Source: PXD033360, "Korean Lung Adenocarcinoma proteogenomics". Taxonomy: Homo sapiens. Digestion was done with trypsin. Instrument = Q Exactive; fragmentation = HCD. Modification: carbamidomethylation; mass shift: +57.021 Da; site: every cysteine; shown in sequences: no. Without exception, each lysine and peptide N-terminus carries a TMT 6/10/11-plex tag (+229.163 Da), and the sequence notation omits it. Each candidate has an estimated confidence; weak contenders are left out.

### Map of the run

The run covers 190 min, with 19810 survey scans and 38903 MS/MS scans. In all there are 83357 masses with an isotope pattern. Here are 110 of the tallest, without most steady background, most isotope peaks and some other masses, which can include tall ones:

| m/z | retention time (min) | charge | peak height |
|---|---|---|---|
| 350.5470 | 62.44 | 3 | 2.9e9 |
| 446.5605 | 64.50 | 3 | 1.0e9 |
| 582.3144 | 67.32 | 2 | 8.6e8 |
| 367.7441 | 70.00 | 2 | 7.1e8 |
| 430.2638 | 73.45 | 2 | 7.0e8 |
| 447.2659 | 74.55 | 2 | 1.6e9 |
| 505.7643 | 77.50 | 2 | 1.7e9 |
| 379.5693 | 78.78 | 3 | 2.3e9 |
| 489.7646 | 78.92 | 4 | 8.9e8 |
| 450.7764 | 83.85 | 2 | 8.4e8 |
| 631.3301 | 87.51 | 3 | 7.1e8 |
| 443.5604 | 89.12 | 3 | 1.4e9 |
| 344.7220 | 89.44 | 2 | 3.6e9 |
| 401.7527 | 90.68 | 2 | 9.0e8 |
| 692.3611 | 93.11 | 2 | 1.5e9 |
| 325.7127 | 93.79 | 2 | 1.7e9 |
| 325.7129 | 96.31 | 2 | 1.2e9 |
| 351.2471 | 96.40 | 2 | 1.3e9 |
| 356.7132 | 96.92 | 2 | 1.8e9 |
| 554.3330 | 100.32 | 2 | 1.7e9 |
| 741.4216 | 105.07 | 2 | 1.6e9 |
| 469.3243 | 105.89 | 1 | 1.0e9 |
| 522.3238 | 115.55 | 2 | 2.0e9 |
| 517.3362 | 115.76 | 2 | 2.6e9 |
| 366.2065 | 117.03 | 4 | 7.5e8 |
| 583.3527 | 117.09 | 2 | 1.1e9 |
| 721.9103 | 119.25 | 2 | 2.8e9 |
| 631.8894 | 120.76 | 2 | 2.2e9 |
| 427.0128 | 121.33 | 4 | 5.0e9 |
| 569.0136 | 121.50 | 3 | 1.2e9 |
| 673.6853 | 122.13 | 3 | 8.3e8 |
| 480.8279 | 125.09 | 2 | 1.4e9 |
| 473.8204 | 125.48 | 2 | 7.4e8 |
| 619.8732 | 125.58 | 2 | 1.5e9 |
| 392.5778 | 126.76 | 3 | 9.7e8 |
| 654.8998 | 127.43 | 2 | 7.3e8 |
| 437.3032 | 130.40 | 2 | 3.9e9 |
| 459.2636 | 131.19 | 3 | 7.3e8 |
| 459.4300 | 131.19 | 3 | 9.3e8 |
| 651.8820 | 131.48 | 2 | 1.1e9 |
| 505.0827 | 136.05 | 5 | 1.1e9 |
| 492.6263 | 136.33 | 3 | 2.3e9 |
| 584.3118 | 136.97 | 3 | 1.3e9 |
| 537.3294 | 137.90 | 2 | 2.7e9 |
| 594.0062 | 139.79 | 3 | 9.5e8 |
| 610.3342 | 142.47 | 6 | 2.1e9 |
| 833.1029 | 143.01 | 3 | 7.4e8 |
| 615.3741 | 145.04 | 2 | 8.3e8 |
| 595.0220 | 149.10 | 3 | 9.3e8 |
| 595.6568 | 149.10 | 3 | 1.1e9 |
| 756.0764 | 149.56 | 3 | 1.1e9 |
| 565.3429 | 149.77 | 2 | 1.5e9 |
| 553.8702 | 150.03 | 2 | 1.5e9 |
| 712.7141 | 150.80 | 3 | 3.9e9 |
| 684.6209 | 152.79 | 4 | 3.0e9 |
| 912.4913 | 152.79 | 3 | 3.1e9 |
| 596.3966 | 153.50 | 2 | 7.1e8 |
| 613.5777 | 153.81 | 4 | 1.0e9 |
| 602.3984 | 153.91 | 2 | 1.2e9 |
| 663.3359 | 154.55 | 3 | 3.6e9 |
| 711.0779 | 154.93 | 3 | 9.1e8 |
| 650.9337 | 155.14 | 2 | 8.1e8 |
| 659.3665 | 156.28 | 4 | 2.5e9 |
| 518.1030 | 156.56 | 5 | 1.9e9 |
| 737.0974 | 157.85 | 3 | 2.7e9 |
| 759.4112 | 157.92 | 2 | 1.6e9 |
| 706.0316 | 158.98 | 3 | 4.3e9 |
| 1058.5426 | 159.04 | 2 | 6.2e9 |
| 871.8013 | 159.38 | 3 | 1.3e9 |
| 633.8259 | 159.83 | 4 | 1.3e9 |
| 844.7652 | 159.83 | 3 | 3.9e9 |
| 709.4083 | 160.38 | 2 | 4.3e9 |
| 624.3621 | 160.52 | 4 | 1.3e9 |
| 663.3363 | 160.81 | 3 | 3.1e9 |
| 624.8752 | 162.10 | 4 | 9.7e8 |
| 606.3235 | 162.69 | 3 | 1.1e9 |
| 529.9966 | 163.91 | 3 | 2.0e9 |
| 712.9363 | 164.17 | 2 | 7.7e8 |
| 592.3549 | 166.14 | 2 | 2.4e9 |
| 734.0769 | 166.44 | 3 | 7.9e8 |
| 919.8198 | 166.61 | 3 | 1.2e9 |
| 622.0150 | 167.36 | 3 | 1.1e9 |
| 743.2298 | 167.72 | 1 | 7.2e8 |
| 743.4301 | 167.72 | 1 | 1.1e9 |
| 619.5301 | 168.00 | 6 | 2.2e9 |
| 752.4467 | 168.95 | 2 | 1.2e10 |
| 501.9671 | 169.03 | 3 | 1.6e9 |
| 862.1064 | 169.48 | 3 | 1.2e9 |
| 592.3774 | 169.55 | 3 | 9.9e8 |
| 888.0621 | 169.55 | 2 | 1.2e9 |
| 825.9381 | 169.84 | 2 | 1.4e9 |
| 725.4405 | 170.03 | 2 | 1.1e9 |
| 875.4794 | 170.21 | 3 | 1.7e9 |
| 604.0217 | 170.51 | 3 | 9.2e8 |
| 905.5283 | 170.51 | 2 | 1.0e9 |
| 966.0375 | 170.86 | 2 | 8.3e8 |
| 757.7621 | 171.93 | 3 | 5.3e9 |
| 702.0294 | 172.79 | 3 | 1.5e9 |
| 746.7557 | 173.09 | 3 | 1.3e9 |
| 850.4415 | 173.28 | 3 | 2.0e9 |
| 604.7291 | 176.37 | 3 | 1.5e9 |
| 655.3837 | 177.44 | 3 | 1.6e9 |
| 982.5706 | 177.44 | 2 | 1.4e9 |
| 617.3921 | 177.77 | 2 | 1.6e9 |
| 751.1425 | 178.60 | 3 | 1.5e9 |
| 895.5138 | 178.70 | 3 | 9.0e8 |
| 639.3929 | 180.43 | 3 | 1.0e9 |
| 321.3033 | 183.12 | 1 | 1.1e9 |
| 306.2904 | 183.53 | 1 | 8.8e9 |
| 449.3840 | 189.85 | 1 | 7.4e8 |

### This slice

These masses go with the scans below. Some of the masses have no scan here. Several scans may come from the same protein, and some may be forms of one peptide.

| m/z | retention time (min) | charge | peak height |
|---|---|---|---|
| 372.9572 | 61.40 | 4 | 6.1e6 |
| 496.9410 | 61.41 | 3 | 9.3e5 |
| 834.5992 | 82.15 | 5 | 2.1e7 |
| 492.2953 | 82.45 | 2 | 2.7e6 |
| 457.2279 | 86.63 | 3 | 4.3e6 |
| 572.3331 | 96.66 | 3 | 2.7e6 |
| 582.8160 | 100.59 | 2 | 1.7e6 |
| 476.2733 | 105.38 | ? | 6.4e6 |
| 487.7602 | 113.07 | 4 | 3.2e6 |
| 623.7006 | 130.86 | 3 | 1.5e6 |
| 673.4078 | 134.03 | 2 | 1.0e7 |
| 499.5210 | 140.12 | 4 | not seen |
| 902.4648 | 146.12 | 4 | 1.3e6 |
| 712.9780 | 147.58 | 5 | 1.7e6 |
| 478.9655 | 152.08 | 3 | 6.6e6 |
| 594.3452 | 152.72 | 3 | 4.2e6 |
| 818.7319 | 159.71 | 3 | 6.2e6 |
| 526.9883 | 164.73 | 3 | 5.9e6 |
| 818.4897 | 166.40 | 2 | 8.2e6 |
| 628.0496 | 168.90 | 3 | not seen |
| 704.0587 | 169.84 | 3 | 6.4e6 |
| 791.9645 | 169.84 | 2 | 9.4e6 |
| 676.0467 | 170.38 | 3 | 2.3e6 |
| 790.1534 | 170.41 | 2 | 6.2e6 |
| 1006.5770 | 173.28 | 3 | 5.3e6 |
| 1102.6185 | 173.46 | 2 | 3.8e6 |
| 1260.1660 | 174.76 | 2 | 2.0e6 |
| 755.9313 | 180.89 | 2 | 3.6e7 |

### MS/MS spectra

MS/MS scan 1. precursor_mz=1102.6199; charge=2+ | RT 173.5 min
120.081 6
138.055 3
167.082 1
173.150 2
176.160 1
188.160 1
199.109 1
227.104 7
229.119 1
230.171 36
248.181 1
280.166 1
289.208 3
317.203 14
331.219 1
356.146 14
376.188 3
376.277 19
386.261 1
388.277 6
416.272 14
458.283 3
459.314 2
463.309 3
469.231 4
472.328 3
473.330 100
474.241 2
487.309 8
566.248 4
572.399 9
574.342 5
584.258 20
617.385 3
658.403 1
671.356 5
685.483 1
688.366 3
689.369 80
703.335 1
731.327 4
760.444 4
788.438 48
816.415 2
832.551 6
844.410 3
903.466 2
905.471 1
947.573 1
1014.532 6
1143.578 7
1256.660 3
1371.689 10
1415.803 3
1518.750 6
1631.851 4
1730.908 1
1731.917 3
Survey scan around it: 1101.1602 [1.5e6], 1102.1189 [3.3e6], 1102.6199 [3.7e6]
Identified fragments:
376.28	y_1
473.33	y_2
572.40	y_3
685.48	y_4
832.55	y_5
947.57	y_6
1415.80	y_10
317.20	b_1
416.27	b_2
487.31	b_3
574.34	b_4
689.37	b_5
788.44	b_6
1014.53	b_8
1143.58	b_9
1256.66	b_10
1371.69	b_11
1518.75	b_12
1631.85	b_13
1730.91	b_14
671.36	b_5-H2O
289.21	a_1
388.28	a_2
459.31	a_3
760.44	a_6
199.11	int(PE-CO)
227.10	int(PE)
229.12	int(LD)
356.15	int(PEE)
376.19	int(LDF)
469.23	int(PEEL)
584.26	int(PEELD)
731.33	int(PEELDF)
120.08	F immonium
230.17	whole tag
1731.92	b_14 isotope
Interpretation: SVASDVPEELDFLVPK via the M+1 peak (confidence 99%)

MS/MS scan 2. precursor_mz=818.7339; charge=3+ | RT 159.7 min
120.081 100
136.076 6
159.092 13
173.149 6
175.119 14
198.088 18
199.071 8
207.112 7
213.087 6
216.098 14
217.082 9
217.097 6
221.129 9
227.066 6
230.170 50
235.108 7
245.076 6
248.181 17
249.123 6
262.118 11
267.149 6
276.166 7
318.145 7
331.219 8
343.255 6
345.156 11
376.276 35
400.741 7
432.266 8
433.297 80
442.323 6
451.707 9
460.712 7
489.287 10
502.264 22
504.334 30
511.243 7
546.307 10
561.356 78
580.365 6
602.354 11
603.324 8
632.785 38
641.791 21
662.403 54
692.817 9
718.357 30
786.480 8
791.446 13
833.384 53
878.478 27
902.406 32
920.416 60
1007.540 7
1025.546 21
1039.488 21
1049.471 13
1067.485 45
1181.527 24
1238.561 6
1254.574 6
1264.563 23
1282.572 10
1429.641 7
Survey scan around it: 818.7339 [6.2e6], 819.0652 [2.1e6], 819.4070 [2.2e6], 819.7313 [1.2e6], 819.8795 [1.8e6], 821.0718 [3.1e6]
Identified fragments: no ion series assigned
Interpretation: unidentified

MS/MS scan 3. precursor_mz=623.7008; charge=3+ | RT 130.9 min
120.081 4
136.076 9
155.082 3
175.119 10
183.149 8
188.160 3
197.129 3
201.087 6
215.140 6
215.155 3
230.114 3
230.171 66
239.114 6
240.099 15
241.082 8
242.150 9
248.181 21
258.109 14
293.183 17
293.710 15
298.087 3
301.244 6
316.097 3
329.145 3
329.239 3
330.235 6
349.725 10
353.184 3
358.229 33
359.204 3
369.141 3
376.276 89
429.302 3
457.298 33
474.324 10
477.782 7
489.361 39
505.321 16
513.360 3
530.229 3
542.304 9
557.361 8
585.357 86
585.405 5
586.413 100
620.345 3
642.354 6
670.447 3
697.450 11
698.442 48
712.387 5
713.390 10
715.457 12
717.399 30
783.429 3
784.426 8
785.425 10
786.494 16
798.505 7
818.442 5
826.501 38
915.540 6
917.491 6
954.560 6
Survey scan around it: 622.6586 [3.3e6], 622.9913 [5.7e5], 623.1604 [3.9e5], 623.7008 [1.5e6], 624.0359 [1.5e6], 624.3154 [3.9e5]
Identified fragments:
376.28	y_1
489.36	y_2
586.41	y_3
293.71	y_3^2+
715.46	y_4
786.49	y_5
915.54	y_6
358.23	b_1
457.30	b_2
585.36	b_3
698.44	b_4
826.50	b_5
954.56	b_6
697.45	y_4-H2O
330.24	a_1
429.30	a_2
557.36	a_3
670.45	a_4
798.51	a_5
201.09	int(EA)
230.11	int(QE-CO)
240.10	int(QE-H2O)
242.15	int(QL)
258.11	int(QE)
329.15	int(QEA)
230.17	whole tag
Interpretation: QVQLQQEAEPLK (confidence 99%)

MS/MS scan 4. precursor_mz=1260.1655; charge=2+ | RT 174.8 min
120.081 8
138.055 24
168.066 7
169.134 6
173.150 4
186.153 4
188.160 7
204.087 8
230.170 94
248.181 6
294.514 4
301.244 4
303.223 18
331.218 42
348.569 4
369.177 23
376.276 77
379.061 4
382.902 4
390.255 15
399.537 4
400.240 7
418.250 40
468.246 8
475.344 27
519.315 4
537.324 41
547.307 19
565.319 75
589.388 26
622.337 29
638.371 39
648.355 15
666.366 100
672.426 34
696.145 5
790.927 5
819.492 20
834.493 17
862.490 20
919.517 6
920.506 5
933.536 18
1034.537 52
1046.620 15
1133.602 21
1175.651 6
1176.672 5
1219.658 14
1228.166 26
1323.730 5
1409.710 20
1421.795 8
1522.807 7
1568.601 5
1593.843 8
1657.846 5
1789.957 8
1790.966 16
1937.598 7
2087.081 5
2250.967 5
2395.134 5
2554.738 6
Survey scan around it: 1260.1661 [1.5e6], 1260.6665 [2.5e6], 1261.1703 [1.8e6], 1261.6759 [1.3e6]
Identified fragments:
376.28	y_1
475.34	y_2
589.39	y_3
1657.85	y_12
331.22	b_1
418.25	b_2
565.32	b_3
666.37	b_4
862.49	b_6
919.52	b_7
1034.54	b_8
1133.60	b_9
1409.71	b_11
1522.81	b_12
672.43	y_4-CH4SO
819.49	y_5-CH4SO
933.54	y_6-CH4SO
1046.62	y_7-CH4SO
1421.80	y_10-CH4SO
1593.84	y_12-CH4SO
400.24	b_2-H2O
547.31	b_3-H2O
648.36	b_4-H2O
303.22	a_1
390.26	a_2
537.32	a_3
638.37	a_4
834.49	a_6
1228.17	precursor-CH4SO^2+
369.18	int(PVGD)
468.25	int(PVGDV)
120.08	F immonium
230.17	whole tag
Interpretation: TSFTPVGDVFELNFM(ox)NVK (confidence 99%)

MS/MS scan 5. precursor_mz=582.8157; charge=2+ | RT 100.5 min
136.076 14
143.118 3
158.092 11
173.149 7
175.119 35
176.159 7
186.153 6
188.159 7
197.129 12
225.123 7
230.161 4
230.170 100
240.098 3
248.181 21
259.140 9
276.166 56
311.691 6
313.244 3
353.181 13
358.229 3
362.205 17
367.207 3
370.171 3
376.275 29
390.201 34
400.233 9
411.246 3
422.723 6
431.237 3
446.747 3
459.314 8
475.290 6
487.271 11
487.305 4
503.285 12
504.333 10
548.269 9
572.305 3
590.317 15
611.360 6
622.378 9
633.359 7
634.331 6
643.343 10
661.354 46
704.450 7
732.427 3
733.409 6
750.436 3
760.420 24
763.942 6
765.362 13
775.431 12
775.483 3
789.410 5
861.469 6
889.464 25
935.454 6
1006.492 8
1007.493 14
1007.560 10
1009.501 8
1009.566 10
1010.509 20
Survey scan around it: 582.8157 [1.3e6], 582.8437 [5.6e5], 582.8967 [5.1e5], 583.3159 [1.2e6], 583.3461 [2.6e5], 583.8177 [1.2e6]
Identified fragments:
175.12	y_1
276.17	y_2
775.43	y_7
390.20	b_1
503.29	b_2
590.32	b_3
661.35	b_4
760.42	b_5
889.46	b_6
158.09	y_1-NH3
259.14	y_2-NH3
572.31	b_3-H2O
643.34	b_4-H2O
362.21	a_1
475.29	a_2
633.36	a_4
732.43	a_5
861.47	a_6
230.17	whole tag
Interpretation: CISAVETR (confidence 99%)

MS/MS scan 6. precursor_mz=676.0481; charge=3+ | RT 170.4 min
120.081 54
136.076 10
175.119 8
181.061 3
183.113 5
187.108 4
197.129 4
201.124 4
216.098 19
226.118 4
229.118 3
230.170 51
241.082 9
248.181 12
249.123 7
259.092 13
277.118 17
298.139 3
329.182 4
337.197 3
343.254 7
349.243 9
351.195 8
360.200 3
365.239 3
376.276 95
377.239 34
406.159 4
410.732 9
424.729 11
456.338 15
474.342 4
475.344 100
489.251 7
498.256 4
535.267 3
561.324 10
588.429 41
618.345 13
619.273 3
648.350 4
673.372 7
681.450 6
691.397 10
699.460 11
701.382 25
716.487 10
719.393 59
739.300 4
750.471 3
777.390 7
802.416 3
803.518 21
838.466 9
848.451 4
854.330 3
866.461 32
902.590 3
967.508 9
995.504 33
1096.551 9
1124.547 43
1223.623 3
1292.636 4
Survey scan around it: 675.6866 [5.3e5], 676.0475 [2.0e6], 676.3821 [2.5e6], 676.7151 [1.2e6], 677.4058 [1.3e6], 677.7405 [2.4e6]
Identified fragments:
376.28	y_1
475.34	y_2
588.43	y_3
716.49	y_4
803.52	y_5
902.59	y_6
377.24	b_1
561.32	b_3
618.35	b_4
719.39	b_5
866.46	b_6
995.50	b_7
1124.55	b_8
1223.62	b_9
699.46	y_4-NH3
701.38	b_5-H2O
848.45	b_6-H2O
1292.64	b_10-H2O
349.24	a_1
691.40	a_5
838.47	a_6
967.51	a_7
1096.55	a_8
187.11	int(VS)
201.12	int(Q(deam)V-CO)
216.10	int(SQ)
229.12	int(Q(deam)V)
241.08	int(EQ(deam)-H2O)
249.12	int(TF)
259.09	int(EQ(deam))
277.12	int(FE)
329.18	int(SQL)
406.16	int(FEQ(deam))
619.27	int(PSGTFE)
120.08	F immonium
230.17	whole tag
Interpretation: FPSGTFEQ(deam)VSQLVK (confidence 99%)

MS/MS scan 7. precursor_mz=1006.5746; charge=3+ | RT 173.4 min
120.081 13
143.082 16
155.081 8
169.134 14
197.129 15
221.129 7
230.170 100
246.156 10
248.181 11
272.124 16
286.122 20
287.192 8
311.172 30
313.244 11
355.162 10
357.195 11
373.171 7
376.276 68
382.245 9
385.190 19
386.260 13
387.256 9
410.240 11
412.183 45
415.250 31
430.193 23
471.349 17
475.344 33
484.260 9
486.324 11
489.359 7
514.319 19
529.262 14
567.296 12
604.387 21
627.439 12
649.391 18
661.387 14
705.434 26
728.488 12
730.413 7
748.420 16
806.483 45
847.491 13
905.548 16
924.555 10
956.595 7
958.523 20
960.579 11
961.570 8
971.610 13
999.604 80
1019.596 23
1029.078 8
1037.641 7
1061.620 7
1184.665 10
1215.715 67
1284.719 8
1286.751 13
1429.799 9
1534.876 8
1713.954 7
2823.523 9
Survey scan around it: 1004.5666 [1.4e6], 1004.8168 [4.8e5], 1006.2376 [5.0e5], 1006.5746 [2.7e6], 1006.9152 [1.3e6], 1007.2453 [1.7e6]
Identified fragments:
376.28	y_1
489.36	y_2
649.39	y_3
958.52	y_6
1713.95	y_14
287.19	b_1
415.25	b_2
514.32	b_3
661.39	b_4
748.42	b_5
847.49	b_6
960.58	b_7
1061.62	b_8
471.35	y_2-H2O
730.41	b_5-H2O
387.26	a_2
486.32	a_3
120.08	F immonium
230.17	whole tag
Interpretation: GQVFSVLTQLGASATLVRPPDCIK via the M+2 peak (confidence 90%); or GQVFSVLTQ(deam)LGASATLVRPPDCIK via the M+1 peak (confidence 10%)
The 1 Da shift has two readings: isotope or deamidation.

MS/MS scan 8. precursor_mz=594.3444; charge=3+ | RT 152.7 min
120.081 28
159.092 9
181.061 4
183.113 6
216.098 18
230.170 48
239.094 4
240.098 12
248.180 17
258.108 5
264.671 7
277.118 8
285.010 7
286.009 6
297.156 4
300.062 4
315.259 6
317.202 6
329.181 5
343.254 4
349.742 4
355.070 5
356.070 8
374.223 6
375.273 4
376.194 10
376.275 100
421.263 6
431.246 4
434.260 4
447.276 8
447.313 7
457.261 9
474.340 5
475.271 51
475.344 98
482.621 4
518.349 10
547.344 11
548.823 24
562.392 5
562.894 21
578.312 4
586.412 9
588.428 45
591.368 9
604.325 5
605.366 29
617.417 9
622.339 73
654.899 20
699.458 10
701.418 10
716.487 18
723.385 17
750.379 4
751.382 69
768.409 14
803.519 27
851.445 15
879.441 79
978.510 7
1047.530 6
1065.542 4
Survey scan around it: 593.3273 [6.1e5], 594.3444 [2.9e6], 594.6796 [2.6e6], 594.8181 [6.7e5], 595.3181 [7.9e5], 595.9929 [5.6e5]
Compared with scan 6, this peptide measures about 245.11 Da lighter. Shared peaks include that scan's y_1, y_2, y_3, y_4 and y_5. Shifted by that mass: that scan's b_8 to 879.44 (b_6 here), b_9 to 978.51 (b_7 here).
Identified fragments:
376.28	y_1
475.34	y_2
588.43	y_3
716.49	y_4
803.52	y_5
317.20	b_1
374.22	b_2
475.27	b_3
622.34	b_4
751.38	b_5
879.44	b_6
978.51	b_7
1065.54	b_8
699.46	y_4-NH3
457.26	b_3-H2O
604.33	b_4-H2O
1047.53	b_8-H2O
447.28	a_3
723.39	a_5
851.45	a_6
216.10	int(SQ)
240.10	int(EQ-H2O)
258.11	int(EQ)
277.12	int(FE)
329.18	int(SQL)
120.08	F immonium
230.17	whole tag
Interpretation: SGTFEQVSQLVK (confidence 99%)

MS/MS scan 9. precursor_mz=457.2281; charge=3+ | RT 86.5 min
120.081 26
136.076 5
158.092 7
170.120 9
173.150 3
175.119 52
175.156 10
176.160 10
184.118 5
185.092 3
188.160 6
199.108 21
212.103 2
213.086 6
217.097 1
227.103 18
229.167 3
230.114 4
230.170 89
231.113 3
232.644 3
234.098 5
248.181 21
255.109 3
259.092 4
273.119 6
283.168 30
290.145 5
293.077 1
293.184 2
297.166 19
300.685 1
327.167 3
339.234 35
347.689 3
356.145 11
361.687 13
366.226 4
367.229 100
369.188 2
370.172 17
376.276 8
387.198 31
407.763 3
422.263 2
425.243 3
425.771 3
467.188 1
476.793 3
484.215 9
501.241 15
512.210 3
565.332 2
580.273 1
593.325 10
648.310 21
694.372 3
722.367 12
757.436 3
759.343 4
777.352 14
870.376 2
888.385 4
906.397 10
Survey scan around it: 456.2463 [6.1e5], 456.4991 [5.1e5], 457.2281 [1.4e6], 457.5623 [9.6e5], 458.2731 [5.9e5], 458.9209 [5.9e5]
Identified fragments:
175.12	y_1
290.15	y_2
387.20	y_3
501.24	y_4
648.31	y_5
777.35	y_6
906.40	y_7
367.23	b_1
184.12	b_1^2+
232.64	b_2^2+
593.33	b_3
297.17	b_3^2+
722.37	b_4
361.69	b_4^2+
158.09	y_1-NH3
273.12	y_2-NH3
369.19	y_3-H2O
370.17	y_3-NH3
484.22	y_4-NH3
759.34	y_6-H2O
888.39	y_7-H2O
339.23	a_1
565.33	a_3
694.37	a_4
185.09	int(PD-CO)
199.11	int(PE-CO)
212.10	int(NP)
213.09	int(PD)
227.10	int(PE)
259.09	int(EE)
356.15	int(PEE)
120.08	F immonium
230.17	whole tag
Interpretation: HPEEFNPDR (confidence 99%)

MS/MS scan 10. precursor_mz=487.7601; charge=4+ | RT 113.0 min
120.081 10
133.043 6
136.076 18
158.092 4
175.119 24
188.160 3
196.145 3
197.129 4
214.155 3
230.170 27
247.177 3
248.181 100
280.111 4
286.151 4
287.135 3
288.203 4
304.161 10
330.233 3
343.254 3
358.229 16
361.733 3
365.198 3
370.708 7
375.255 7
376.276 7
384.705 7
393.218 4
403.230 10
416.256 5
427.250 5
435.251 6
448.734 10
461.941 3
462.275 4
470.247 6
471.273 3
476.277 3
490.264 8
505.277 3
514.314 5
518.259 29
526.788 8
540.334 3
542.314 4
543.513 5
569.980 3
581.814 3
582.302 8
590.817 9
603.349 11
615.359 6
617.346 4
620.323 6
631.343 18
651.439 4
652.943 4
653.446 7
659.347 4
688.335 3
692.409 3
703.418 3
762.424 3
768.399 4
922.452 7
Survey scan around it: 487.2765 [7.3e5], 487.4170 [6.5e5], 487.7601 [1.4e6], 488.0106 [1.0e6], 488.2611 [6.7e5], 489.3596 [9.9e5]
Identified fragments:
175.12	y_1
470.25	y_7^2+
526.79	y_8^2+
590.82	y_9^2+
659.35	y_10^2+
358.23	b_1
518.26	b_2
631.34	b_3
768.40	b_4
384.71	b_4^2+
448.73	b_5^2+
505.28	b_6^2+
158.09	y_1-NH3
514.31	y_4-NH3
615.36	y_5-NH3
762.42	y_6-NH3
922.45	y_7-NH3
581.81	y_9-H2O^2+
582.30	y_9-NH3^2+
330.23	a_1
490.26	a_2
603.35	a_3
120.08	F immonium
133.04	C(cam) immonium
230.17	whole tag
Interpretation: QCIHQLCFTSLRR (confidence 99%)

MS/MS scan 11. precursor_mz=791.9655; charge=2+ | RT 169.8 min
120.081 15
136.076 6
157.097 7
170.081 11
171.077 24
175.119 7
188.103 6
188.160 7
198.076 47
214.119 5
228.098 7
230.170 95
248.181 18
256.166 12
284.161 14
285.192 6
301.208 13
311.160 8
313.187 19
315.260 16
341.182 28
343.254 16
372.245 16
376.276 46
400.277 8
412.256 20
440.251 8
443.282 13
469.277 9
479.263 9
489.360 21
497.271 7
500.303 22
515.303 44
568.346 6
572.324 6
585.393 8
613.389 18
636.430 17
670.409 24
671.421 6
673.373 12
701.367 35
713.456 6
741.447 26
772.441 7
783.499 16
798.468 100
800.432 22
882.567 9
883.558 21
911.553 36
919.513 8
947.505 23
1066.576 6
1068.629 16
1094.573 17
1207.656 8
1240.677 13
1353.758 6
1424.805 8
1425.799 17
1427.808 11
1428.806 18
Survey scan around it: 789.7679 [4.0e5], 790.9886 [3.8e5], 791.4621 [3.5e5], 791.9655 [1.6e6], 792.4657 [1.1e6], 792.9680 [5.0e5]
Identified fragments:
376.28	y_1
489.36	y_2
636.43	y_3
783.50	y_4
882.57	y_5
1068.63	y_7
1240.68	y_9
343.25	b_1
400.28	b_2
515.30	b_3
572.32	b_4
701.37	b_5
800.43	b_6
947.51	b_7
1094.57	b_8
1207.66	b_9
315.26	a_1
673.37	a_5
772.44	a_6
919.51	a_7
1066.58	a_8
120.08	F immonium
230.17	whole tag
Interpretation: LGDGEVFFLK (confidence 99%)

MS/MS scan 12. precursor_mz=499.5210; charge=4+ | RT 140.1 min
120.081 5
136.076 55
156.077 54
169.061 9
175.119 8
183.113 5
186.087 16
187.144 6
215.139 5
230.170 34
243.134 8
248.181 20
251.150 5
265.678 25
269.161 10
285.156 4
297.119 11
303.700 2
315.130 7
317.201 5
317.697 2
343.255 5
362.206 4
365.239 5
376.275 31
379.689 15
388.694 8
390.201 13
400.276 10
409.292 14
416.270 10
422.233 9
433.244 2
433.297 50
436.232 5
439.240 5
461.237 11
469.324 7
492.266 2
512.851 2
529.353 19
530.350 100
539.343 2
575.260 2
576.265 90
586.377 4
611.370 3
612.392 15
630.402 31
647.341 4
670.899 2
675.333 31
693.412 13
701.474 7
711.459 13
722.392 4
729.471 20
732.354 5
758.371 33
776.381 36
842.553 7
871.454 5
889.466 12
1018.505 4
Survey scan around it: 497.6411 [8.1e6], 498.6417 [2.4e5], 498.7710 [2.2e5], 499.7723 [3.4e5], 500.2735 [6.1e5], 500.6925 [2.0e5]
Identified fragments:
376.28	y_1
433.30	y_2
530.35	y_3
265.68	y_3^2+
693.41	y_4
390.20	b_1
461.24	b_2
576.27	b_3
675.33	b_4
776.38	b_5
889.47	b_6
1018.51	b_7
416.27	y_2-NH3
758.37	b_5-H2O
871.45	b_6-H2O
362.21	a_1
433.24	a_2
647.34	a_4
186.09	int(GQ)
187.14	int(TL-CO)
215.14	int(TL)
243.13	int(LE)
285.16	int(GQV)
297.12	int(EGQ-H2O)
315.13	int(EGQ)
136.08	Y immonium
230.17	whole tag
Interpretation: CADVTLEGQVYPGK (confidence 99%)

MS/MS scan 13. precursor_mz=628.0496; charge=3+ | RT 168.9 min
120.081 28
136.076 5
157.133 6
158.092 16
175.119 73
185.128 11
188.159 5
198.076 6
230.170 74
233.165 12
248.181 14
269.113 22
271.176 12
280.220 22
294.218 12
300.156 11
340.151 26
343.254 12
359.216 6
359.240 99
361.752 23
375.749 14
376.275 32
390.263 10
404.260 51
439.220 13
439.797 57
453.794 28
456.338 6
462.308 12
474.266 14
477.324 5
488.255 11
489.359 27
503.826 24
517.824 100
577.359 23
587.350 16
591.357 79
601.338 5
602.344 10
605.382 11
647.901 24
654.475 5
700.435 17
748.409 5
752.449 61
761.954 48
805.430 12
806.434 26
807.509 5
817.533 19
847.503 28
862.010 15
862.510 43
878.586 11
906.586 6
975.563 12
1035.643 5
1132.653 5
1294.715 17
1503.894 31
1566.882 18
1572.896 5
Identified fragments:
175.12	y_1
359.24	y_3
474.27	y_4
587.35	y_5
700.44	y_6
847.50	y_7
975.56	y_8
1294.72	y_11
294.22	b_1^2+
375.75	b_2^2+
807.51	b_3
404.26	b_3^2+
906.59	b_4
453.79	b_4^2+
517.82	b_5^2+
591.36	b_6^2+
647.90	b_7^2+
761.95	b_9^2+
158.09	y_1-NH3
271.18	y_2-NH3
878.59	a_4
157.13	int(AL-CO)
185.13	int(AL)
300.16	int(LDA)
120.08	F immonium
136.08	Y immonium
230.17	whole tag
Interpretation: KYGVQFILDALR via the M+1 peak (confidence 99%)

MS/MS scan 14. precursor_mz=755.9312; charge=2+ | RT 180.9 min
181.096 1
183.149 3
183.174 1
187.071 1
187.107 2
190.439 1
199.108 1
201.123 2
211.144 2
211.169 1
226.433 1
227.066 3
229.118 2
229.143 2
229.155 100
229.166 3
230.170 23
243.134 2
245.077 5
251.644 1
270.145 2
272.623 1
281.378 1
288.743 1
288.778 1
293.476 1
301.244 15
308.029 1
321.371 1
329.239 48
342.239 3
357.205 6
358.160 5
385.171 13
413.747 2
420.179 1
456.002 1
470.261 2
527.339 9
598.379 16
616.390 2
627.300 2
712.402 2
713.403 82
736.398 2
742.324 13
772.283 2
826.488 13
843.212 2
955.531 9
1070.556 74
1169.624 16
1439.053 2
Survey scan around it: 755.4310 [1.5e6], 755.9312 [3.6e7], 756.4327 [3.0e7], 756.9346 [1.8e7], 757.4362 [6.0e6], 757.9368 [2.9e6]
Identified fragments:
229.16	y_2
342.24	y_3
329.24	b_1
527.34	b_3
598.38	b_4
713.40	b_5
826.49	b_6
955.53	b_7
1070.56	b_8
1169.62	b_9
211.14	y_2-H2O
301.24	a_1
181.10	int(PT-H2O)
187.07	int(AD)
199.11	int(PT)
201.12	int(DL-CO)
227.07	int(ED-H2O)
229.12	int(DL)
243.13	int(LE)
245.08	int(ED)
270.15	int(PTA)
358.16	int(DLE)
385.17	int(PTAD)
627.30	int(PTADLE)
230.17	whole tag
Interpretation: VPTADLEDVLPL (confidence 99%)

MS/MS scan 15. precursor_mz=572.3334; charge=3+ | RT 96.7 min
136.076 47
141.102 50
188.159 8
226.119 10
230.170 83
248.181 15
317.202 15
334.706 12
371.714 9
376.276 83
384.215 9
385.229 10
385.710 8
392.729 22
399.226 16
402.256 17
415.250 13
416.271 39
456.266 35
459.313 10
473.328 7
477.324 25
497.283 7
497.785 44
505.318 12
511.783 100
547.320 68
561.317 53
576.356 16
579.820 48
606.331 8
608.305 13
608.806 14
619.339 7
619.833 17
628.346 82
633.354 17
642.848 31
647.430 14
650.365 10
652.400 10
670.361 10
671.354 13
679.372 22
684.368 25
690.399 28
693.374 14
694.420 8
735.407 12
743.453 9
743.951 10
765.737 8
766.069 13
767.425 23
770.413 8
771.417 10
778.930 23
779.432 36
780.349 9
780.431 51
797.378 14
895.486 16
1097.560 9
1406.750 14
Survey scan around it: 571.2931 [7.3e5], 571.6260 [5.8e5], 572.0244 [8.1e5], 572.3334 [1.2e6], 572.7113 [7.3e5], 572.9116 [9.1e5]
Identified fragments:
376.28	y_1
505.32	y_2
576.36	y_3
690.40	y_4
650.37	y_9^2+
317.20	b_1
416.27	b_2
392.73	b_5^2+
670.36	b_10^2+
652.40	b_4-NH3
767.43	b_5-NH3
384.22	b_5-NH3^2+
895.49	b_6-NH3
561.32	b_8-H2O^2+
230.17	whole tag
Interpretation: SVPRDQINAEK (confidence 99%)

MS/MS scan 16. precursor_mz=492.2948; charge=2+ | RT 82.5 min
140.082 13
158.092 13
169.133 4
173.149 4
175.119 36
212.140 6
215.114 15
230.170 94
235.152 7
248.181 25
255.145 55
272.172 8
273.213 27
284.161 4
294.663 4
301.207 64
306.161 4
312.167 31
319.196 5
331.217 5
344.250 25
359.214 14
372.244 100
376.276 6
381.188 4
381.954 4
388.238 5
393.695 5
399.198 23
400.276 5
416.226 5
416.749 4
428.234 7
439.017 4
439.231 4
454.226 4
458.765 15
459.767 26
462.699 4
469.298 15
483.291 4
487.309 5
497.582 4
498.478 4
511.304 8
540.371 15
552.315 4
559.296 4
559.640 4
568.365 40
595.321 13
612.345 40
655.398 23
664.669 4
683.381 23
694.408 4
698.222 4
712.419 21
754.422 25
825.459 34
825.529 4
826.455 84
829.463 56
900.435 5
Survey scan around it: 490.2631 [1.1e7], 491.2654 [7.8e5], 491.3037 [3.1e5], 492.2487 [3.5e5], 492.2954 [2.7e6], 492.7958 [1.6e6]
Identified fragments:
175.12	y_1
272.17	y_2
416.23	y_4
612.35	y_6
683.38	y_7
301.21	b_1
372.24	b_2
469.30	b_3
568.37	b_4
655.40	b_5
712.42	b_6
158.09	y_1-NH3
255.15	y_2-NH3
312.17	y_3-NH3
399.20	y_4-NH3
595.32	y_6-NH3
694.41	b_6-H2O
273.21	a_1
344.25	a_2
540.37	a_4
483.29	precursor-H2O^2+
284.16	int(PVS)
230.17	whole tag
Interpretation: AAPVSGPR (confidence 99%)

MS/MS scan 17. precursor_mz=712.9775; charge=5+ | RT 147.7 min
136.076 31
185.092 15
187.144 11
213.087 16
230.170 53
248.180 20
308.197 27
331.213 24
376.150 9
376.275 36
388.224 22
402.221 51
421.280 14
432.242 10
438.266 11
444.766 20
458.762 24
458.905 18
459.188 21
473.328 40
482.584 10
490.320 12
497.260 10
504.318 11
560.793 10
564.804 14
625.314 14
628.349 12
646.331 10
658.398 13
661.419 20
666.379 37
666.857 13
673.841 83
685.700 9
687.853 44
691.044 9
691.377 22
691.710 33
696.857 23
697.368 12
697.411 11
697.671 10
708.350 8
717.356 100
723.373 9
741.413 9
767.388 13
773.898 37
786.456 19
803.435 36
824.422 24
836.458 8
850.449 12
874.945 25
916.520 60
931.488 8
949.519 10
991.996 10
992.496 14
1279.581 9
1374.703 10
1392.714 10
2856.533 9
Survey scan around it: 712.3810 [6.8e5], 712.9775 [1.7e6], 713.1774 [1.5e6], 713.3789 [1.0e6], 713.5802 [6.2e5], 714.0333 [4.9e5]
Identified fragments:
376.28	y_1
661.42	y_3
331.21	y_3^2+
432.24	y_5^2+
560.79	y_7^2+
625.31	y_8^2+
673.84	y_9^2+
717.36	y_10^2+
773.90	y_11^2+
824.42	y_12^2+
874.95	y_13^2+
931.49	y_14^2+
691.38	y_16^3+
438.27	b_2
666.38	b_4
803.44	b_5
402.22	b_5^2+
916.52	b_6
458.76	b_6^2+
564.80	b_8^2+
646.33	b_9^2+
1392.71	b_10
696.86	b_10^2+
497.26	b_11^3+
850.45	b_13^2+
708.35	y_10-H2O^2+
1374.70	b_10-H2O
687.85	b_10-H2O^2+
185.09	int(SP)
213.09	int(PD)
308.20	int(PPL)
376.15	int(PDY)
421.28	int(PPLL)
136.08	Y immonium
230.17	whole tag
691.71	y_16^3+ isotope
Interpretation: AHLDHIPDYTPPLLTTISPEQESDERK (confidence 99%)

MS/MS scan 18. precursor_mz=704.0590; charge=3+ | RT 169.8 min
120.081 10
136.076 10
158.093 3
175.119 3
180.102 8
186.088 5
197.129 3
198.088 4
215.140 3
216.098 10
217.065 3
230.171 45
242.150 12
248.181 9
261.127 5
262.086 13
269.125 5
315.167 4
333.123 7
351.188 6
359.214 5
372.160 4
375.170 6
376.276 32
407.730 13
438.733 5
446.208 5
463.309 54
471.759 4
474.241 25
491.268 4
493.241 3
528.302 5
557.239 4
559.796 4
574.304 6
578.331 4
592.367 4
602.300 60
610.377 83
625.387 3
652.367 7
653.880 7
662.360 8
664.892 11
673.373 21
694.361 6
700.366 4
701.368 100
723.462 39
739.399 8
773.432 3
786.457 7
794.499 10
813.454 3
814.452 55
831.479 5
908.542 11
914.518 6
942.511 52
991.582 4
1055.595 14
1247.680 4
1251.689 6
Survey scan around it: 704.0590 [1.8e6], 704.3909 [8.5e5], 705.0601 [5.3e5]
Identified fragments:
376.28	y_1
463.31	y_2
610.38	y_3
723.46	y_4
794.50	y_5
908.54	y_6
359.21	b_1
474.24	b_2
602.30	b_3
701.37	b_4
814.45	b_5
942.51	b_6
1055.60	b_7
592.37	y_3-H2O
991.58	y_7-CH4SO
574.30	a_3
673.37	a_4
786.46	a_5
914.52	a_6
158.09	int(NA-CO)
186.09	int(NA)
242.15	int(IQ)
261.13	int(LM(ox))
262.09	int(M(ox)N)
333.12	int(M(ox)NA)
375.17	int(LM(ox)N)
446.21	int(LM(ox)NA)
120.08	F immonium
230.17	whole tag
Interpretation: EDQVIQLM(ox)NAIFSK (confidence 99%)

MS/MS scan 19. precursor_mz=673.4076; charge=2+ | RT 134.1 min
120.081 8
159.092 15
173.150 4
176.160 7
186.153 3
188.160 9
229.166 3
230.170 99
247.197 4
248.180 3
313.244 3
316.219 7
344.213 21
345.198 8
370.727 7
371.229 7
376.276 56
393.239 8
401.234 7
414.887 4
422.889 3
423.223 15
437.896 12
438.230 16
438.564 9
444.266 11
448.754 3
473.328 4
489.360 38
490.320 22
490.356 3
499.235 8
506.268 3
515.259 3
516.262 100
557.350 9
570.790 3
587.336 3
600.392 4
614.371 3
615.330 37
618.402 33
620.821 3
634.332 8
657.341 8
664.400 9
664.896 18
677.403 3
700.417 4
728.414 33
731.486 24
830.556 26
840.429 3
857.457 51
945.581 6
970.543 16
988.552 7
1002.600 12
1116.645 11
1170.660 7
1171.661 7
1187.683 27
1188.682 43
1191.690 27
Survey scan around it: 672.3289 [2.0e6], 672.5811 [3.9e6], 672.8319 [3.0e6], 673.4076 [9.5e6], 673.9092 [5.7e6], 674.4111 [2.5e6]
Identified fragments:
376.28	y_1
489.36	y_2
618.40	y_3
731.49	y_4
830.56	y_5
945.58	y_6
1002.60	y_7
344.21	b_1
401.23	b_2
516.26	b_3
615.33	b_4
728.41	b_5
857.46	b_6
970.54	b_7
600.39	y_3-H2O
499.24	b_3-NH3
840.43	b_6-NH3
316.22	a_1
587.34	a_4
700.42	a_5
664.40	precursor-H2O^2+
664.90	precursor-NH3^2+
230.17	whole tag
Interpretation: NGDVIELK (confidence 99%)

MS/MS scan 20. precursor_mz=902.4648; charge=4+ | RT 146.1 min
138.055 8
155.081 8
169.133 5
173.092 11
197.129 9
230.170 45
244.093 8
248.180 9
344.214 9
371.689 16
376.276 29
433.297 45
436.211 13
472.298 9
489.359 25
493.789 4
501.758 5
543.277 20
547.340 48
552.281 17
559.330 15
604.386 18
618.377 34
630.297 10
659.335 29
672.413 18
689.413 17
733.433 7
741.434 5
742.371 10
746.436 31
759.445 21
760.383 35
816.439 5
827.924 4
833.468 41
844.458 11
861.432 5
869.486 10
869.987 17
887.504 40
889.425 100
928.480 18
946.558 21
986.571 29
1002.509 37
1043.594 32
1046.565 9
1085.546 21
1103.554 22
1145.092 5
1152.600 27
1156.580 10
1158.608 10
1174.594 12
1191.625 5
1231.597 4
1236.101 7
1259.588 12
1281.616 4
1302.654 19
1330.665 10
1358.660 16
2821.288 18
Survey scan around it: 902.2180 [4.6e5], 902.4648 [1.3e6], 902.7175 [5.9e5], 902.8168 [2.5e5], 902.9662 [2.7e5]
Identified fragments:
376.28	y_1
433.30	y_2
547.34	y_3
618.38	y_4
689.41	y_5
746.44	y_6
833.47	y_7
946.56	y_8
1046.57	y_17^2+
1152.60	y_19^2+
344.21	b_1
659.34	b_3
760.38	b_4
889.43	b_5
1002.51	b_6
1103.55	b_7
1174.59	b_8
1302.65	b_9
1330.67	b_20^2+
816.44	y_7-NH3
742.37	b_4-H2O
1085.55	b_7-H2O
1156.58	b_8-H2O
861.43	a_5
155.08	int(TA-H2O)
173.09	int(TA)
244.09	int(EN)
230.17	whole tag
Interpretation: NWETEITAQPDGGKTENCAVLSGAANGK via the M+1 peak (confidence 95%)

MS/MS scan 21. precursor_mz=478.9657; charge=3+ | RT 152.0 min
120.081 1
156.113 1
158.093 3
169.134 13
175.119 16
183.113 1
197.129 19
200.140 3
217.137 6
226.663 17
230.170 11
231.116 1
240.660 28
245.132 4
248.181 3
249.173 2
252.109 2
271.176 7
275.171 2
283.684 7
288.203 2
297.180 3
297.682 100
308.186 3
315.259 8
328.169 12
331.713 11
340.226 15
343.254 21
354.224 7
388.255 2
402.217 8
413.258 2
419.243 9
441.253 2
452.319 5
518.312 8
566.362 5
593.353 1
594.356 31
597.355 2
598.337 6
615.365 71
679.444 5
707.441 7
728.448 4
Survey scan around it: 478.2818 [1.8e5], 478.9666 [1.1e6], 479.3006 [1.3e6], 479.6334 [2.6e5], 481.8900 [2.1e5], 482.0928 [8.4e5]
Identified fragments:
175.12	y_1
288.20	y_2
419.24	y_3
518.31	y_4
615.37	y_5
308.19	y_5^2+
728.45	y_6
343.25	b_1
240.66	b_2^2+
594.36	b_3
297.68	b_3^2+
707.44	b_4
354.22	b_4^2+
158.09	y_1-NH3
271.18	y_2-NH3
402.22	y_3-NH3
598.34	y_5-NH3
315.26	a_1
452.32	a_2
566.36	a_3
679.44	a_4
169.13	int(PV-CO)
197.13	int(PV)
217.14	int(ML-CO)
231.12	int(VM)
245.13	int(ML)
252.11	int(HN)
328.17	int(PVM)
441.25	int(IPVM)
230.17	whole tag
Interpretation: IHNLIPVMLR (confidence 99%)

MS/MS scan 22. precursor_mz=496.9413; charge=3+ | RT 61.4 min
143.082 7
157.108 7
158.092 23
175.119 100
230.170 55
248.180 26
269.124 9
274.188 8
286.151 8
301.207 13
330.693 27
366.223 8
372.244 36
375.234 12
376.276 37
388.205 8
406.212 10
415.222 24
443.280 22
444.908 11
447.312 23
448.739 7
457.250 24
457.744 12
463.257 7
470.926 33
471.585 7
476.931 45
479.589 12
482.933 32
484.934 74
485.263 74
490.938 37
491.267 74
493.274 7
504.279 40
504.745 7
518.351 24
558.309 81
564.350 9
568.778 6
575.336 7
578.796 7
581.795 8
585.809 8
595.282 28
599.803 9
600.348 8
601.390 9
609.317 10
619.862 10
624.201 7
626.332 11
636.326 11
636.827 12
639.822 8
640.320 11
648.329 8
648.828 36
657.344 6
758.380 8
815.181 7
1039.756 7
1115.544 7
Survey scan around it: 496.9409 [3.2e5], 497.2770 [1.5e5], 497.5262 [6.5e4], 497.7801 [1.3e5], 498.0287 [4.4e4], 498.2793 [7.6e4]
Identified fragments:
175.12	y_1
274.19	y_2
375.23	y_3
504.28	y_4
330.69	y_5^2+
388.21	y_6^2+
301.21	b_1
372.24	b_2
443.28	b_3
558.31	b_4
415.22	b_6^2+
493.27	b_7^2+
157.11	y_1-H2O
158.09	y_1-NH3
758.38	y_6-NH3
457.25	y_7-H2O^2+
457.74	y_7-NH3^2+
406.21	b_6-H2O^2+
599.80	b_9-NH3^2+
490.94	precursor-H2O^3+
491.27	precursor-NH3^3+
143.08	int(AA)
286.15	int(RE)
230.17	whole tag
Interpretation: AAADRDRETVR (confidence 99%)

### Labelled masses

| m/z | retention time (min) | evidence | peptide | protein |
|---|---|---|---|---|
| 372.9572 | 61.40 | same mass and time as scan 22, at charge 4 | AAADRDRETVR | COQ8A |
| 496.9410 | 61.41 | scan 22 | AAADRDRETVR | COQ8A |
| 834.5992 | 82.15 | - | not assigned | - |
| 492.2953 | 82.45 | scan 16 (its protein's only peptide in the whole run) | AAPVSGPR | LTV1 (rests on one peptide) |
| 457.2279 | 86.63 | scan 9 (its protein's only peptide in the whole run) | HPEEFNPDR | CYP2S1 (rests on one peptide) |
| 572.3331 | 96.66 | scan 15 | SVPRDQINAEK | ZNF638 |
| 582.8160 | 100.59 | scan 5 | CISAVETR | ARHGAP10 |
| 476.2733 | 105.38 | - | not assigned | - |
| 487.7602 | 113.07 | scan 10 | QCIHQLCFTSLRR | MFAP5 |
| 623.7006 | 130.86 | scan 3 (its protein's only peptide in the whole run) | QVQLQQEAEPLK | CIZ1 (rests on one peptide) |
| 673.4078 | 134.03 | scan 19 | NGDVIELK | PTPN11 |
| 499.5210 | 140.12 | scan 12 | CADVTLEGQVYPGK | MESD |
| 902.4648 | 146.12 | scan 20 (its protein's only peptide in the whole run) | NWETEITAQPDGGKTENCAVLSGAANGK via the M+1 peak | CLEC3B (rests on one peptide) |
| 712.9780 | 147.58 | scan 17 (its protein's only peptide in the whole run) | AHLDHIPDYTPPLLTTISPEQESDERK | CLASRP (rests on one peptide) |
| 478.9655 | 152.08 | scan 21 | IHNLIPVMLR | COQ8A |
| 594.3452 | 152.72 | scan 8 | SGTFEQVSQLVK | GC |
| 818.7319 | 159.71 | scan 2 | not assigned | - |
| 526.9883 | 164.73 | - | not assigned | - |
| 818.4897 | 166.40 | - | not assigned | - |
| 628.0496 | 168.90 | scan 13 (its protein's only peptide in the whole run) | KYGVQFILDALR via the M+1 peak | NBEAL2 (rests on one peptide) |
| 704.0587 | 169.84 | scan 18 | EDQVIQLM(ox)NAIFSK | RPN2 |
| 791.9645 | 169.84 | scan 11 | LGDGEVFFLK | ARHGAP10 |
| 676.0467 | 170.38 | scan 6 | FPSGTFEQ(deam)VSQLVK | GC |
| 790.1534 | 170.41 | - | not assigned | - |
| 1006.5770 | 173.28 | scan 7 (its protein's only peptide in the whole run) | GQVFSVLTQLGASATLVRPPDCIK via the M+2 peak | NBEAL2 (rests on one peptide) |
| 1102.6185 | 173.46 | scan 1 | SVASDVPEELDFLVPK via the M+1 peak | ZNF638 |
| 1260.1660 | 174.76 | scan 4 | TSFTPVGDVFELNFM(ox)NVK | RPN2 |
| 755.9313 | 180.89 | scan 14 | VPTADLEDVLPL | GC |

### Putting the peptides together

- Scans 1 and 15: 2 peptides of Zinc finger protein 638 (ZNF638, Q14966). These scans cover residues 1420-1430 and 1910-1925 of its 1978 residues.
- Scans 4 and 18: 2 peptides of Dolichyl-diphosphooligosaccharide--protein glycosyltransferase subunit 2 (RPN2, P04844). These scans cover residues 230-243 and 323-340 of its 631 residues.
- Scans 5 and 11: 2 peptides of Rho GTPase-activating protein 10 (ARHGAP10, A1A4S6). These scans cover residues 313-322 and 402-409 of its 786 residues.
- Scans 6, 8 and 14: 3 peptides of Vitamin D-binding protein (GC, P02774). These scans cover residues 52-65 and 243-254 of its 474 residues.
- Scans 7 and 13: 2 peptides of Neurobeachin-like protein 2 (NBEAL2, Q6ZNJ1). These scans cover residues 1059-1070 and 1470-1493 of its 2754 residues.
- Scans 21 and 22: 2 peptides of Atypical kinase COQ8A, mitochondrial (COQ8A, Q8NI60). These scans cover residues 528-538 and 587-596 of its 647 residues.